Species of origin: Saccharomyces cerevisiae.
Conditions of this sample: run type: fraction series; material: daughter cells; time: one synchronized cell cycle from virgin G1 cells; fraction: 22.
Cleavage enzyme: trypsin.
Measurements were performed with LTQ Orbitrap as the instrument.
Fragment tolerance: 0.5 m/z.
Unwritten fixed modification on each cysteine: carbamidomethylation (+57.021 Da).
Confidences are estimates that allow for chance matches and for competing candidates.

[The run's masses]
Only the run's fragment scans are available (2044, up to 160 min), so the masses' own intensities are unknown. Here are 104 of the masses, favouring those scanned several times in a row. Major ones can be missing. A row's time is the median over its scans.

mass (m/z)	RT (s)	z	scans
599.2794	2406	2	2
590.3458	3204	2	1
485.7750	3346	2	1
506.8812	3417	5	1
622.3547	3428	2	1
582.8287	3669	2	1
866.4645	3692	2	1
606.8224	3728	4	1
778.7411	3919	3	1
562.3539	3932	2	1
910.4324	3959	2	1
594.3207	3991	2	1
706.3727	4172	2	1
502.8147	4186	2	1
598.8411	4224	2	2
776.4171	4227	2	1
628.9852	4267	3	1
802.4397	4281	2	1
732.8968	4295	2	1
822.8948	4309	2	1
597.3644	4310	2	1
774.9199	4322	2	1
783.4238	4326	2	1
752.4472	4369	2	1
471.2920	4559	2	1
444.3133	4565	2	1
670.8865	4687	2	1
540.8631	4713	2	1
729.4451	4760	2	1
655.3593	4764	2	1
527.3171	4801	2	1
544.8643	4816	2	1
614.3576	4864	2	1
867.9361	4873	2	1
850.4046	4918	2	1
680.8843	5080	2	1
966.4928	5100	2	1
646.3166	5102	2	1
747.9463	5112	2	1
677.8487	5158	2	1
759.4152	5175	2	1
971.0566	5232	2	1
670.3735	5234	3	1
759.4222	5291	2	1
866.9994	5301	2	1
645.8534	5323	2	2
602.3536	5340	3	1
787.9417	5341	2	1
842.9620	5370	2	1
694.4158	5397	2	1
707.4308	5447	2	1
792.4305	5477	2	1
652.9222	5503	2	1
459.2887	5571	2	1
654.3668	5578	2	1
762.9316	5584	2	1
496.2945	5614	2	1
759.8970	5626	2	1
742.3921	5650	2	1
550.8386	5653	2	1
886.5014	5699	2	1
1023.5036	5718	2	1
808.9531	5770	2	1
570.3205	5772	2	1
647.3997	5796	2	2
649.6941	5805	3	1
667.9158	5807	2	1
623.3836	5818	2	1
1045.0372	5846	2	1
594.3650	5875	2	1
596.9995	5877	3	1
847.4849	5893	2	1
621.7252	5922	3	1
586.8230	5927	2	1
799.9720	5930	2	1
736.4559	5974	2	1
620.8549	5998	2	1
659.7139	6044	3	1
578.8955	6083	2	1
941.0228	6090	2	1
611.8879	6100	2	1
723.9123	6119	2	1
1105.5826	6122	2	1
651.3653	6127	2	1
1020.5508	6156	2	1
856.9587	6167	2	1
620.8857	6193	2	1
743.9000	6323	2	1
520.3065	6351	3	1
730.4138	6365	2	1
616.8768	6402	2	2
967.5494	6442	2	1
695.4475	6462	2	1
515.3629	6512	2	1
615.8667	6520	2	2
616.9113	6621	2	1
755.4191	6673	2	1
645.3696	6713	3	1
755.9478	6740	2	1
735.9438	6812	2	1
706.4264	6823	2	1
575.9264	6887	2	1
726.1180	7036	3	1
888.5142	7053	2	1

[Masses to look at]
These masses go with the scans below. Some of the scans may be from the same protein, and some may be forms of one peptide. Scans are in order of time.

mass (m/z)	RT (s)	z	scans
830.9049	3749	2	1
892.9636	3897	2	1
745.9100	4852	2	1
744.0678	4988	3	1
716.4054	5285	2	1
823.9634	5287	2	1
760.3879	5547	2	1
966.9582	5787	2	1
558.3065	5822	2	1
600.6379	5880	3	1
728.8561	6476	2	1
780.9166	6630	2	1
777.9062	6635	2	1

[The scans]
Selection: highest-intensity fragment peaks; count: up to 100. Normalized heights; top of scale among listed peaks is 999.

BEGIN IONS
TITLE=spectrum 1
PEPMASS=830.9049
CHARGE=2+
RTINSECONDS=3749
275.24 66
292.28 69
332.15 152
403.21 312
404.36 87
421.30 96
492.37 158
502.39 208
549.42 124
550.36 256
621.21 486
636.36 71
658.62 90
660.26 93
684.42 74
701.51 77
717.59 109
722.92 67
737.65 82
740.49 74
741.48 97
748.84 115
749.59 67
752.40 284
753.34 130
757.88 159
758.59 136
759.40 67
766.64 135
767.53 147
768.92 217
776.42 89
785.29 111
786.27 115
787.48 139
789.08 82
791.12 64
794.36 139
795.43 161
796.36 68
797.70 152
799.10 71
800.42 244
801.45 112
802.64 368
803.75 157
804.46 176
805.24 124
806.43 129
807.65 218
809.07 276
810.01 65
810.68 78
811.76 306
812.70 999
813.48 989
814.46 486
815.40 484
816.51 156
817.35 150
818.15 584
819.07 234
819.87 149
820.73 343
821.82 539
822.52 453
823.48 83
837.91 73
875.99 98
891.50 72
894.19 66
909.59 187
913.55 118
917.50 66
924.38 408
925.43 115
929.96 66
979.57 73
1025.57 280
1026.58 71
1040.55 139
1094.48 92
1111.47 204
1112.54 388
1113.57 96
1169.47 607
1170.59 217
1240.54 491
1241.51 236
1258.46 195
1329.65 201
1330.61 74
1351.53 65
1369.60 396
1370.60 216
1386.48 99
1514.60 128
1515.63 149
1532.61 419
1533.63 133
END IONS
Ranked matches:
#1 KYEAGSTTAMAFAGQK (99%)
Source protein: RQC trigger complex helicase SLH1 (SLH1, P53327)
Labelled peaks:
- 332.15: y3 +GQK
- 403.21: y4 +A
- 550.36: y5 +F
- 621.21: y6 +A
- 752.40: y7 +M
- 924.38: y9 +TA
- 1025.57: y10 +T
- 1112.54: y11 +S
- 1169.47: y12 +G
- 1240.54: y13 +A
- 1369.60: y14 +E
- 1532.61: y15 +Y
- 292.28: b2 +KY
- 421.30: b3 +E
- 492.37: b4 +A
- 549.42: b5 +G
- 636.36: b6 +S
- 909.59: b9 +TTA
- 1040.55: b10 +M
- 1111.47: b11 +A
- 1258.46: b12 +F
- 1329.65: b13 +A
- 1386.48: b14 +G
- 1514.60: b15 +Q
- 806.43: y8-NH3
- 1351.53: y14-H2O
- 1515.63: y15-NH3
- 891.50: b9-H2O
- 757.88: b15++ or y15-H2O++
- 1094.48: b11-NH3 or y11-H2O
- 821.82: prec-H2O++
- 404.36: y4 isotope
- 753.34: y7 isotope
- 925.43: y9 isotope
- 1026.58: y10 isotope
- 1113.57: y11 isotope
- 1170.59: y12 isotope
- 1330.61: b13 isotope
- 1370.60: y14 isotope
- 1533.63: y15 isotope

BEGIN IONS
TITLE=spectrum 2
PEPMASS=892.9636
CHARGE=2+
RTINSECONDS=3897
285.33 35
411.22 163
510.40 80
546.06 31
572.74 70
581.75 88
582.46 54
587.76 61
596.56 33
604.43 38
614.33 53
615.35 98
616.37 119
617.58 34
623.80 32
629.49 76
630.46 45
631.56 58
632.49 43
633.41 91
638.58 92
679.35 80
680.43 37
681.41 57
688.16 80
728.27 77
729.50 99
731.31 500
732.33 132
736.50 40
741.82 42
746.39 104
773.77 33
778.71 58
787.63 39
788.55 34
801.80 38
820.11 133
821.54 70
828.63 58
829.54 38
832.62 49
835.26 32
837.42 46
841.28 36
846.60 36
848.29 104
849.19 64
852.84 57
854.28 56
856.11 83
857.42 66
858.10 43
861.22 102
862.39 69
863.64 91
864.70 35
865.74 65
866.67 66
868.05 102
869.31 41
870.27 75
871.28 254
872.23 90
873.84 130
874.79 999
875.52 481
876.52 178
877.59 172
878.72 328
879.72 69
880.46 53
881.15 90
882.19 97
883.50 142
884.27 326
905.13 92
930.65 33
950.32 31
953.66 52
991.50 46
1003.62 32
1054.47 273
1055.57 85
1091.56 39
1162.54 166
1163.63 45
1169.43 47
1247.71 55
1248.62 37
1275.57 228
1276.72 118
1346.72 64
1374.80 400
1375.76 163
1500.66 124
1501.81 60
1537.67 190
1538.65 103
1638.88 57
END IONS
Ranked matches:
#1 AGRPAYDTTGTAIVYTK (99%)
Source protein: RQC trigger complex helicase SLH1 (SLH1, P53327)
Labelled peaks:
- 411.22: y3 +YTK
- 510.40: y4 +V
- 953.66: y9
- 1054.47: y10 +T
- 1169.43: y11 +D
- 1500.66: y14 +PAY
- 857.42: y16++ +GR
- 285.33: b3 +AGR
- 616.37: b6 +PAY
- 731.31: b7 +D
- 1091.56: b11
- 1162.54: b12 +A
- 581.75: b12++
- 1275.57: b13 +I
- 638.58: b13++
- 1374.80: b14 +V
- 1537.67: b15 +Y
- 1346.72: a14
- 820.11: b16++ or y15-H2O++
- 884.27: prec-H2O++
- 732.33: b7 isotope
- 1055.57: y10 isotope
- 1163.63: b12 isotope
- 1276.72: b13 isotope
- 1375.76: b14 isotope
- 1501.81: y14 isotope
- 1538.65: b15 isotope

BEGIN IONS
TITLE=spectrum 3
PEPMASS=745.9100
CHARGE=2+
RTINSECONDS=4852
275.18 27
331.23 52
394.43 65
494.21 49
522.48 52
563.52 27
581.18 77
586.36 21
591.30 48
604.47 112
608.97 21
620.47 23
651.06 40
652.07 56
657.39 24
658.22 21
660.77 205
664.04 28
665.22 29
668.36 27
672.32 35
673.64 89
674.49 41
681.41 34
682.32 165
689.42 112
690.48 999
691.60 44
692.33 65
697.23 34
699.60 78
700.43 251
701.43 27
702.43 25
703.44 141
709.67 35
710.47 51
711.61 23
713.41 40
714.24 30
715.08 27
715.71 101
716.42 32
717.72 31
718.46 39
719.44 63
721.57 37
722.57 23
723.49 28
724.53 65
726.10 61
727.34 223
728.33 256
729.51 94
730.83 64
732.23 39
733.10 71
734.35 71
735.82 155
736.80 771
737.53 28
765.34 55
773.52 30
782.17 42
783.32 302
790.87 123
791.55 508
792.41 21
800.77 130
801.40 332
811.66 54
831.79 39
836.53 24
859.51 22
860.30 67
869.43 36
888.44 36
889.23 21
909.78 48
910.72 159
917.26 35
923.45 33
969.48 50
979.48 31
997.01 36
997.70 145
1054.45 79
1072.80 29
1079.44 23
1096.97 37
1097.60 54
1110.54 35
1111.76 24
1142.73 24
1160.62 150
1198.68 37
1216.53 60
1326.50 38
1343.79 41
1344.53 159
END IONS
Ranked matches: not identified

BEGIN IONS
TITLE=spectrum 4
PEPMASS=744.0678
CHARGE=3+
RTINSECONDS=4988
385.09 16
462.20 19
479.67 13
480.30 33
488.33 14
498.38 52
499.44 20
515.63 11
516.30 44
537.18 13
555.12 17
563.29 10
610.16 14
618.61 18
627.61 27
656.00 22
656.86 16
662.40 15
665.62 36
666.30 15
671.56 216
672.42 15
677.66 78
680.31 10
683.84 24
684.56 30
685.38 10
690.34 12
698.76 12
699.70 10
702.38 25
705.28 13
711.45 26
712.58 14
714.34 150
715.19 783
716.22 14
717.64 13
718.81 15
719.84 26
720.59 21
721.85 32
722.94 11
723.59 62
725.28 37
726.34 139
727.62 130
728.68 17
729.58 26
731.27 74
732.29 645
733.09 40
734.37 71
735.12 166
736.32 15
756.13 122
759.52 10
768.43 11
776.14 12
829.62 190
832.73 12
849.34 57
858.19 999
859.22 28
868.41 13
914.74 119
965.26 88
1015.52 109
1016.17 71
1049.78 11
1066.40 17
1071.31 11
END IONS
Ranked matches:
#1 VTTTIGFGSLQQGTAGVHGSALK (99%)
Source protein: Transketolase 2 (TKL2, P33315)
Labelled peaks:
- 711.45: y7
- 627.61: y13++
- 683.84: y14++ +L
- 727.62: y15++ +S
- 756.13: y16++ +G
- 829.62: y17++ +F
- 858.19: y18++ +G
- 914.74: y19++ +I
- 965.26: y20++ +T
- 1015.52: y21++ +T
- 516.30: b5
- 720.59: b7 +GF
- 732.29: b15++
- 671.56: y21-H2O+++
- 702.38: b7-H2O
- 712.58: y7 isotope

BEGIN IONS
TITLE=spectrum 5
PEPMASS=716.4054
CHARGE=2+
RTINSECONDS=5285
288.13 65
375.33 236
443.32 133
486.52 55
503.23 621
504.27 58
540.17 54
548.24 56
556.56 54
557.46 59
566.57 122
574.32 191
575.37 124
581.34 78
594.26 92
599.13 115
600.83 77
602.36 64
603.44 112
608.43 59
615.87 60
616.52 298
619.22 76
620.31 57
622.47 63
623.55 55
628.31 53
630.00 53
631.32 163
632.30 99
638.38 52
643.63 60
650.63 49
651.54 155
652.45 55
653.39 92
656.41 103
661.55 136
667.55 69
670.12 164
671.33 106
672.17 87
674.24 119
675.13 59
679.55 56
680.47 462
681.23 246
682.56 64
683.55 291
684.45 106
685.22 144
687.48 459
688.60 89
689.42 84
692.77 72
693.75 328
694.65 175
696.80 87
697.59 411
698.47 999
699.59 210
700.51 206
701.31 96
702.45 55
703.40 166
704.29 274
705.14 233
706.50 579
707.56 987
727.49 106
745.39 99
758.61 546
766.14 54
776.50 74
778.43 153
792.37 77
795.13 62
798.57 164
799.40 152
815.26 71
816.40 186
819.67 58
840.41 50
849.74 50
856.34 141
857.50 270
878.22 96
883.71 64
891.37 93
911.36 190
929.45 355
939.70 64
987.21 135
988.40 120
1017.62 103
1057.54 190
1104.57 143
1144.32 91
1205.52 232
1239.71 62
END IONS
Ranked matches:
#1 ILTSCVAAIQSIR (99%)
Source protein: 2',3'-cyclic-nucleotide 3'-phosphodiesterase (CPD1, P53314)
Labelled peaks:
- 288.13: y2 +IR
- 375.33: y3 +S
- 503.23: y4 +Q
- 616.52: y5 +I
- 687.48: y6 +A
- 758.61: y7 +A
- 857.50: y8 +V
- 1017.62: y9 +C
- 1104.57: y10 +S
- 1205.52: y11 +T
- 603.44: y11++
- 674.24: b6
- 745.39: b7 +A
- 816.40: b8 +A
- 929.45: b9 +I
- 1057.54: b10 +Q
- 840.41: y8-NH3
- 656.41: b6-H2O
- 727.49: b7-H2O
- 1239.71: b12-H2O
- 707.56: prec-H2O++
- 504.27: y4 isotope
- 675.13: b6 isotope
- 688.60: y6 isotope

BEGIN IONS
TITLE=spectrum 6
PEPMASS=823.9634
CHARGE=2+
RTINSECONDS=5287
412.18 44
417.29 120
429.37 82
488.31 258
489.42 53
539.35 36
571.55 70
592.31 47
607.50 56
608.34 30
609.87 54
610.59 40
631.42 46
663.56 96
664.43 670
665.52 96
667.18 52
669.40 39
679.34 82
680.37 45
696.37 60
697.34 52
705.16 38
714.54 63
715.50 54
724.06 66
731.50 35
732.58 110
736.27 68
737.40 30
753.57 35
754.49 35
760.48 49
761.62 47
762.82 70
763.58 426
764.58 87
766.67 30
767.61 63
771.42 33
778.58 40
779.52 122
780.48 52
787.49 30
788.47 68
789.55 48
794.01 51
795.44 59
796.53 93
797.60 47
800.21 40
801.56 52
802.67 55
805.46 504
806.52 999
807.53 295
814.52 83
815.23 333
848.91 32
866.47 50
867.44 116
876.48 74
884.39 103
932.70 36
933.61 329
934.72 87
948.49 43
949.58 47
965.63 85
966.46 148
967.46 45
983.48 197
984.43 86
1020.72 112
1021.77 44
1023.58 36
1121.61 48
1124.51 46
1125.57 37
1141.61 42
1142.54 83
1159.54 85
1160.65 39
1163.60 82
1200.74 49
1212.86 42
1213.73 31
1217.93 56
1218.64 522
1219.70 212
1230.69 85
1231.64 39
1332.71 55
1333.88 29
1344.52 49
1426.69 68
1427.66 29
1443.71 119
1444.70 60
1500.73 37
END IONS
Ranked matches:
#1 ISNNPTSGIVGLANVGK[Label:13C(6)] (99%)
Source protein: Obg-like ATPase homolog (YLF2, P38746)
Labelled peaks:
- 607.50: y6
- 664.43: y7 +G
- 763.58: y8 +V
- 876.48: y9 +I
- 933.61: y10 +G
- 1020.72: y11 +S
- 1121.61: y12 +T
- 1218.64: y13 +P
- 1332.71: y14 +N
- 429.37: b4
- 714.54: b7 +PTS
- 771.42: b8 +G
- 884.39: b9 +I
- 983.48: b10 +V
- 1200.74: y13-H2O
- 412.18: b4-NH3
- 696.37: b7-H2O
- 866.47: b9-H2O
- 867.44: b9-NH3
- 965.63: b10-H2O
- 966.46: b10-NH3
- 1023.58: b11-NH3
- 815.23: prec-H2O++
- 608.34: y6 isotope
- 665.52: y7 isotope
- 764.58: y8 isotope
- 934.72: y10 isotope
- 967.46: b10-NH3 isotope
- 984.43: b10 isotope
- 1021.77: y11 isotope
- 1219.70: y13 isotope
- 1333.88: y14 isotope

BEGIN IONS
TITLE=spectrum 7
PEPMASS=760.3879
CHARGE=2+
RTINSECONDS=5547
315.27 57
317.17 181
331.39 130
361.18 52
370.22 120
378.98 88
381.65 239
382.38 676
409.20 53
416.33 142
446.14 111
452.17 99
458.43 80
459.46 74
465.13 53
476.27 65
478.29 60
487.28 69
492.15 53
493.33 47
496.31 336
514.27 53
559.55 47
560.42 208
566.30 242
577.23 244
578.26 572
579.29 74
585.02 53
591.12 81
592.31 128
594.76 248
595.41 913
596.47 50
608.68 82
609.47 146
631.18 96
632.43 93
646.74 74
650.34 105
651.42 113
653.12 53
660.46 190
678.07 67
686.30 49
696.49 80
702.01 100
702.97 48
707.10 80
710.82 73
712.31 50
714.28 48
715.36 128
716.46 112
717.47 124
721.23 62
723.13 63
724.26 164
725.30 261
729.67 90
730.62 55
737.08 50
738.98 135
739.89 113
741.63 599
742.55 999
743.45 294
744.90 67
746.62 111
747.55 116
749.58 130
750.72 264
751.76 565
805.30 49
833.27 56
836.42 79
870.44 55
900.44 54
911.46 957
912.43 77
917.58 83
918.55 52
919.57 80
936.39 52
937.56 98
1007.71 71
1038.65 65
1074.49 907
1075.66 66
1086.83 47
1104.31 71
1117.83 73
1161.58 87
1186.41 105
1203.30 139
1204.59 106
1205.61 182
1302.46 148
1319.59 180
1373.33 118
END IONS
Ranked matches:
#1 VTNMYFNYAVVAK (99%)
Source protein: Endoplasmic oxidoreductin-1 (ERO1, Q03103)
Labelled peaks:
- 317.17: y3 +VAK
- 416.33: y4 +V
- 487.28: y5 +A
- 650.34: y6 +Y
- 911.46: y8 +FN
- 1074.49: y9 +Y
- 1205.61: y10 +M
- 1319.59: y11 +N
- 660.46: y11++
- 710.82: y12++ +T
- 315.27: b3 +VTN
- 446.14: b4 +M
- 870.44: b7 +YFN
- 1104.31: b9 +YA
- 1186.41: b10-NH3
- 751.76: prec-H2O++
- 912.43: y8 isotope
- 1075.66: y9 isotope

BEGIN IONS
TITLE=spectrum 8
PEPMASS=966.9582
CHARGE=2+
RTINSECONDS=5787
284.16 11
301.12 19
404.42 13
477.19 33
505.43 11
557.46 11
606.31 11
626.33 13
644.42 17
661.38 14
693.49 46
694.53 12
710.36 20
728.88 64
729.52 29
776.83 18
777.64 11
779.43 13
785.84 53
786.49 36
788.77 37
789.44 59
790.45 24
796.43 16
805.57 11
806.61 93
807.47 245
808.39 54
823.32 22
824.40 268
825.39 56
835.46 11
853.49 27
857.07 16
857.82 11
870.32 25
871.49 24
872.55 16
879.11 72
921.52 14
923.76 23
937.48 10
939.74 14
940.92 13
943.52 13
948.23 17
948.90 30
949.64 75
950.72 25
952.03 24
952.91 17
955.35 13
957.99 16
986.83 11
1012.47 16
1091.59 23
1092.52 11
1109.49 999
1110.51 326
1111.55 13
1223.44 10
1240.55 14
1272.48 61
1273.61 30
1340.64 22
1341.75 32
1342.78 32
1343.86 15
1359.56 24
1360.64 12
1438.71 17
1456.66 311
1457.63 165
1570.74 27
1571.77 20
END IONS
Ranked matches: no reliable match

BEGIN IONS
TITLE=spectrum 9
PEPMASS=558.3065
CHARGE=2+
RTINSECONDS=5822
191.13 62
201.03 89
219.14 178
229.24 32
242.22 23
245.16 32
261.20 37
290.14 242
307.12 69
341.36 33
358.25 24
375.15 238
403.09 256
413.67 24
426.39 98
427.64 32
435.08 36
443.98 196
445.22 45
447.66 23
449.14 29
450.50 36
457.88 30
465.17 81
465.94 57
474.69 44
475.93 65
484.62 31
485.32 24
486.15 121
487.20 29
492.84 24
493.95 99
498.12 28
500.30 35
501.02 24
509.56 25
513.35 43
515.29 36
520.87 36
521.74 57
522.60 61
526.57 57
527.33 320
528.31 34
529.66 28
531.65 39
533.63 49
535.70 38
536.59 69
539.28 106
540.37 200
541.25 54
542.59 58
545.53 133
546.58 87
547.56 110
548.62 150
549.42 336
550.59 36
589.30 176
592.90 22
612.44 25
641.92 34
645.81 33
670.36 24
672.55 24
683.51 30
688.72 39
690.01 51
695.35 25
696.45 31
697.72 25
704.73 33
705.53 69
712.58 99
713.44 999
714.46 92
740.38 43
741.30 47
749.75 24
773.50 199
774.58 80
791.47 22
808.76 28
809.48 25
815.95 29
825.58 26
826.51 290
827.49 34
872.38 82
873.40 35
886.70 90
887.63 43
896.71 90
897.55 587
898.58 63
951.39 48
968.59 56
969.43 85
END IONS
Ranked matches:
#1 FAAIWTLCK[Label:13C(6)] (99%)
Source protein: DNA-directed RNA polymerase II subunit RPB1 (RPO21, P04050)
Labelled peaks:
- 426.39: y3 +LCK[Label:13C(6)]
- 527.33: y4 +T
- 713.44: y5 +W
- 826.51: y6 +I
- 897.55: y7 +A
- 968.59: y8 +A
- 219.14: b2 +FA
- 290.14: b3 +A
- 589.30: b5 +IW
- 695.35: y5-H2O
- 809.48: y6-NH3
- 191.13: a2
- 549.42: prec-H2O++
- 528.31: y4 isotope
- 714.46: y5 isotope
- 827.49: y6 isotope
- 898.58: y7 isotope

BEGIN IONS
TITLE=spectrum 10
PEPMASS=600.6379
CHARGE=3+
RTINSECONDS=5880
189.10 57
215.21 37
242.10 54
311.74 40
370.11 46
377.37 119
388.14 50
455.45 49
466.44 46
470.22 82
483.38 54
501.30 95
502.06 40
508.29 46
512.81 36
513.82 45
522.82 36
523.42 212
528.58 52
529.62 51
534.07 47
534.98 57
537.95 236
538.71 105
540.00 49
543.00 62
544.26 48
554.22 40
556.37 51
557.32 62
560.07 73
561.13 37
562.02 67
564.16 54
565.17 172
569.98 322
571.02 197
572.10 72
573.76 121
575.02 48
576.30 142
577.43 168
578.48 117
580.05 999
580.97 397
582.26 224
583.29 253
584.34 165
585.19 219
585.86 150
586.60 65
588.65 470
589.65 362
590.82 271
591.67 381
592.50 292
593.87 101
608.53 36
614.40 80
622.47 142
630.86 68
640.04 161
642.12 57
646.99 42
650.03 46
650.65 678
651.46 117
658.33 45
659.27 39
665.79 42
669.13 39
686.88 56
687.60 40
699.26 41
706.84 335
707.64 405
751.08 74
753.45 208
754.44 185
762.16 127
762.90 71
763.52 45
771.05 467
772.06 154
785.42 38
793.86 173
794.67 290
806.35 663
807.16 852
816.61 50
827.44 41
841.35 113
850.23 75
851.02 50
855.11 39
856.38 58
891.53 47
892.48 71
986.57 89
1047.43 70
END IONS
Ranked matches:
#1 TSAQLLCCLPSVWHK (98%)
Source protein: tRNA (guanosine(18)-2'-O)-methyltransferase (TRM3, Q07527)
Labelled peaks:
- 470.22: y3 +WHK
- 753.45: y6 +PSV
- 377.37: y6++
- 513.82: y8++ +CL
- 593.87: y9++ +C
- 650.65: y10++ +L
- 706.84: y11++ +L
- 771.05: y12++ +Q
- 806.35: y13++ +A
- 189.10: b2 +TS
- 388.14: b4 +AQ
- 501.30: b5 +L
- 614.40: b6 +L
- 1047.43: b9 +CCL
- 827.44: b14++

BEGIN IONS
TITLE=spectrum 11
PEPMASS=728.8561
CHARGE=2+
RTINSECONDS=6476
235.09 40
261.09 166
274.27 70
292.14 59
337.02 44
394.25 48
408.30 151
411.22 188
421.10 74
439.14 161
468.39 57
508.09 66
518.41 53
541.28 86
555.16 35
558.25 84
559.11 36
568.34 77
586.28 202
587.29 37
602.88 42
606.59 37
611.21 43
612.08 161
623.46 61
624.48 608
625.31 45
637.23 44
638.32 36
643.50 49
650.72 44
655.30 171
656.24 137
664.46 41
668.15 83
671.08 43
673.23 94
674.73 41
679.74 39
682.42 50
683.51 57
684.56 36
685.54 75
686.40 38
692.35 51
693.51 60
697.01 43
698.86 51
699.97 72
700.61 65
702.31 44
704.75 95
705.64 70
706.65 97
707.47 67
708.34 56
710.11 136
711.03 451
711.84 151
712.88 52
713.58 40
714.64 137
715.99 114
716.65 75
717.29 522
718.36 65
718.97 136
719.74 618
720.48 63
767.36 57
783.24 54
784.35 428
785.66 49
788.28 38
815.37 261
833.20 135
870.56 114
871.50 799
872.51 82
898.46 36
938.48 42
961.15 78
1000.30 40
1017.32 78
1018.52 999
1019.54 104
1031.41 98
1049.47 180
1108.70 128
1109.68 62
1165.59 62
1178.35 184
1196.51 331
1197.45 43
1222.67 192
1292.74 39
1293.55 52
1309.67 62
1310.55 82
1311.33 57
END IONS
Ranked matches:
#1 FSGFFSCPLFNK[Label:13C(6)] (99%)
Source protein: A-factor-processing enzyme (STE23, Q06010)
Labelled peaks:
- 624.48: y5
- 784.35: y6 +C
- 871.50: y7 +S
- 1018.52: y8 +F
- 1165.59: y9 +F
- 1222.67: y10 +G
- 612.08: y10++
- 1309.67: y11 +S
- 235.09: b2 +FS
- 292.14: b3 +G
- 439.14: b4 +F
- 586.28: b5 +F
- 673.23: b6 +S
- 833.20: b7 +C
- 767.36: y6-NH3
- 274.27: b3-H2O
- 421.10: b4-H2O
- 568.34: b5-H2O
- 815.37: b7-H2O
- 411.22: a4
- 558.25: a5
- 655.30: b6-H2O or y11++
- 719.74: prec-H2O++
- 587.29: b5 isotope
- 625.31: y5 isotope
- 872.51: y7 isotope
- 1019.54: y8 isotope

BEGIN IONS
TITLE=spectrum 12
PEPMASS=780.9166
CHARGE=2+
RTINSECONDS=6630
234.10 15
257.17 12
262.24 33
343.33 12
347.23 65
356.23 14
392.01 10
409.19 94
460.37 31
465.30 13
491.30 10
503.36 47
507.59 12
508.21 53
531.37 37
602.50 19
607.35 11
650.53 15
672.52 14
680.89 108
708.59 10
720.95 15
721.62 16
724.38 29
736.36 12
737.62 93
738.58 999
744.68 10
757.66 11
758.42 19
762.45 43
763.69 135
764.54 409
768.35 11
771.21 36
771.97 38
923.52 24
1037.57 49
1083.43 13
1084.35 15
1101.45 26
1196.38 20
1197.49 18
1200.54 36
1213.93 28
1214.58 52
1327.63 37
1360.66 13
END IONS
Ranked matches:
#1 ISCYNCILAIISK[Label:13C(6)] (90%)
Source protein: Exportin-T (LOS1, P33418)
Labelled peaks:
- 763.69: y7
- 923.52: y8 +C
- 1037.57: y9 +N
- 1200.54: y10 +Y
- 680.89: y11++ +C
- 724.38: y12++ +S
- 771.97: prec-H2O++

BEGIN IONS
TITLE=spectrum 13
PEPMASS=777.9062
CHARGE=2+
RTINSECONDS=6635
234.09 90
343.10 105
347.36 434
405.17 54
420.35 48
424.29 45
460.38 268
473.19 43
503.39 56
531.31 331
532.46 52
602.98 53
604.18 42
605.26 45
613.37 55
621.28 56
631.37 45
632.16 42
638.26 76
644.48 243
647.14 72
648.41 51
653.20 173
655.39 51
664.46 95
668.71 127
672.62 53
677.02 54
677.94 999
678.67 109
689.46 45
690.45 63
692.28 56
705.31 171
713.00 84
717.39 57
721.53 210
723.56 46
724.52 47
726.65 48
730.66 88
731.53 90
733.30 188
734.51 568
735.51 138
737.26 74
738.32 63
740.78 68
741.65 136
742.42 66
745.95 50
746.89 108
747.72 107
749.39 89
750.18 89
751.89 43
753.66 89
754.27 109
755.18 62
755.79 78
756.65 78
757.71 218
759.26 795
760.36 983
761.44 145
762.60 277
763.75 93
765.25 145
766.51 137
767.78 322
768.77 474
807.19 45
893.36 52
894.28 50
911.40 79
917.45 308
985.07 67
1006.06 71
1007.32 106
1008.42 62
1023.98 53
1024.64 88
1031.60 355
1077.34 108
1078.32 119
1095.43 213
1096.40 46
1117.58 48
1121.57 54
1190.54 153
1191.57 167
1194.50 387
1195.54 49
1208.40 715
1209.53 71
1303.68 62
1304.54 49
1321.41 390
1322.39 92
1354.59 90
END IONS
Against scan 12, this peptide measures about 6.02 Da lighter. Shifted by that mass, divided by the ion's charge: scan 12's y7 to 757.71, y8 to 917.45, y9 to 1031.60, y10 to 1194.50, y11++ to 677.94.
Ranked matches:
#1 ISCYNCILAIISK (99%)
Source protein: Exportin-T (LOS1, P33418)
Labelled peaks:
- 234.09: y2 +SK
- 347.36: y3 +I
- 460.38: y4 +I
- 531.31: y5 +A
- 644.48: y6 +L
- 757.71: y7 +I
- 917.45: y8 +C
- 1031.60: y9 +N
- 1194.50: y10 +Y
- 1354.59: y11 +C
- 677.94: y11++
- 721.53: y12++ +S
- 638.26: b5
- 911.40: b7 +CI
- 1024.64: b8 +L
- 1095.43: b9 +A
- 1208.40: b10 +I
- 1321.41: b11 +I
- 343.10: b3-H2O
- 621.28: b5-NH3
- 893.36: b7-H2O
- 1007.32: b8-NH3
- 1077.34: b9-H2O
- 1078.32: b9-NH3
- 1190.54: b10-H2O
- 1191.57: b10-NH3
- 1303.68: b11-H2O
- 768.77: prec-H2O++
- 532.46: y5 isotope
- 1008.42: b8-NH3 isotope
- 1096.40: b9 isotope
- 1195.54: y10 isotope
- 1209.53: b10 isotope
- 1322.39: b11 isotope

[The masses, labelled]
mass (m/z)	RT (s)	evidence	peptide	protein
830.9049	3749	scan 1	KYEAGSTTAMAFAGQK	SLH1
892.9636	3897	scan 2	AGRPAYDTTGTAIVYTK	SLH1
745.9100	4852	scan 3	unknown	-
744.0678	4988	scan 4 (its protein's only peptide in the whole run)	VTTTIGFGSLQQGTAGVHGSALK	TKL2 (rests on one peptide)
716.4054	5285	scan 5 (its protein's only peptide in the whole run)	ILTSCVAAIQSIR	CPD1 (rests on one peptide)
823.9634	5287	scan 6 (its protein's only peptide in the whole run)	ISNNPTSGIVGLANVGK[Label:13C(6)]	YLF2 (rests on one peptide)
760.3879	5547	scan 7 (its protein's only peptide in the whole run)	VTNMYFNYAVVAK	ERO1 (rests on one peptide)
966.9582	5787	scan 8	unknown	-
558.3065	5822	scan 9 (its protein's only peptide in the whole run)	FAAIWTLCK[Label:13C(6)]	RPO21 (rests on one peptide)
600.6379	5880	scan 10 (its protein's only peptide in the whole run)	TSAQLLCCLPSVWHK	TRM3 (rests on one peptide)
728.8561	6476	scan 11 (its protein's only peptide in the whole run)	FSGFFSCPLFNK[Label:13C(6)]	STE23 (rests on one peptide)
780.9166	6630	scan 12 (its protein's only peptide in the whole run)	ISCYNCILAIISK[Label:13C(6)]	LOS1 (rests on one peptide)
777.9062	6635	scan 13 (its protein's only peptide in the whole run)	ISCYNCILAIISK	LOS1 (rests on one peptide)

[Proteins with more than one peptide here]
- Scans 1 and 2: 2 peptides of RQC trigger complex helicase SLH1 (SLH1, P53327). These scans cover residues 218-233 and 1505-1521 of its 1967 residues.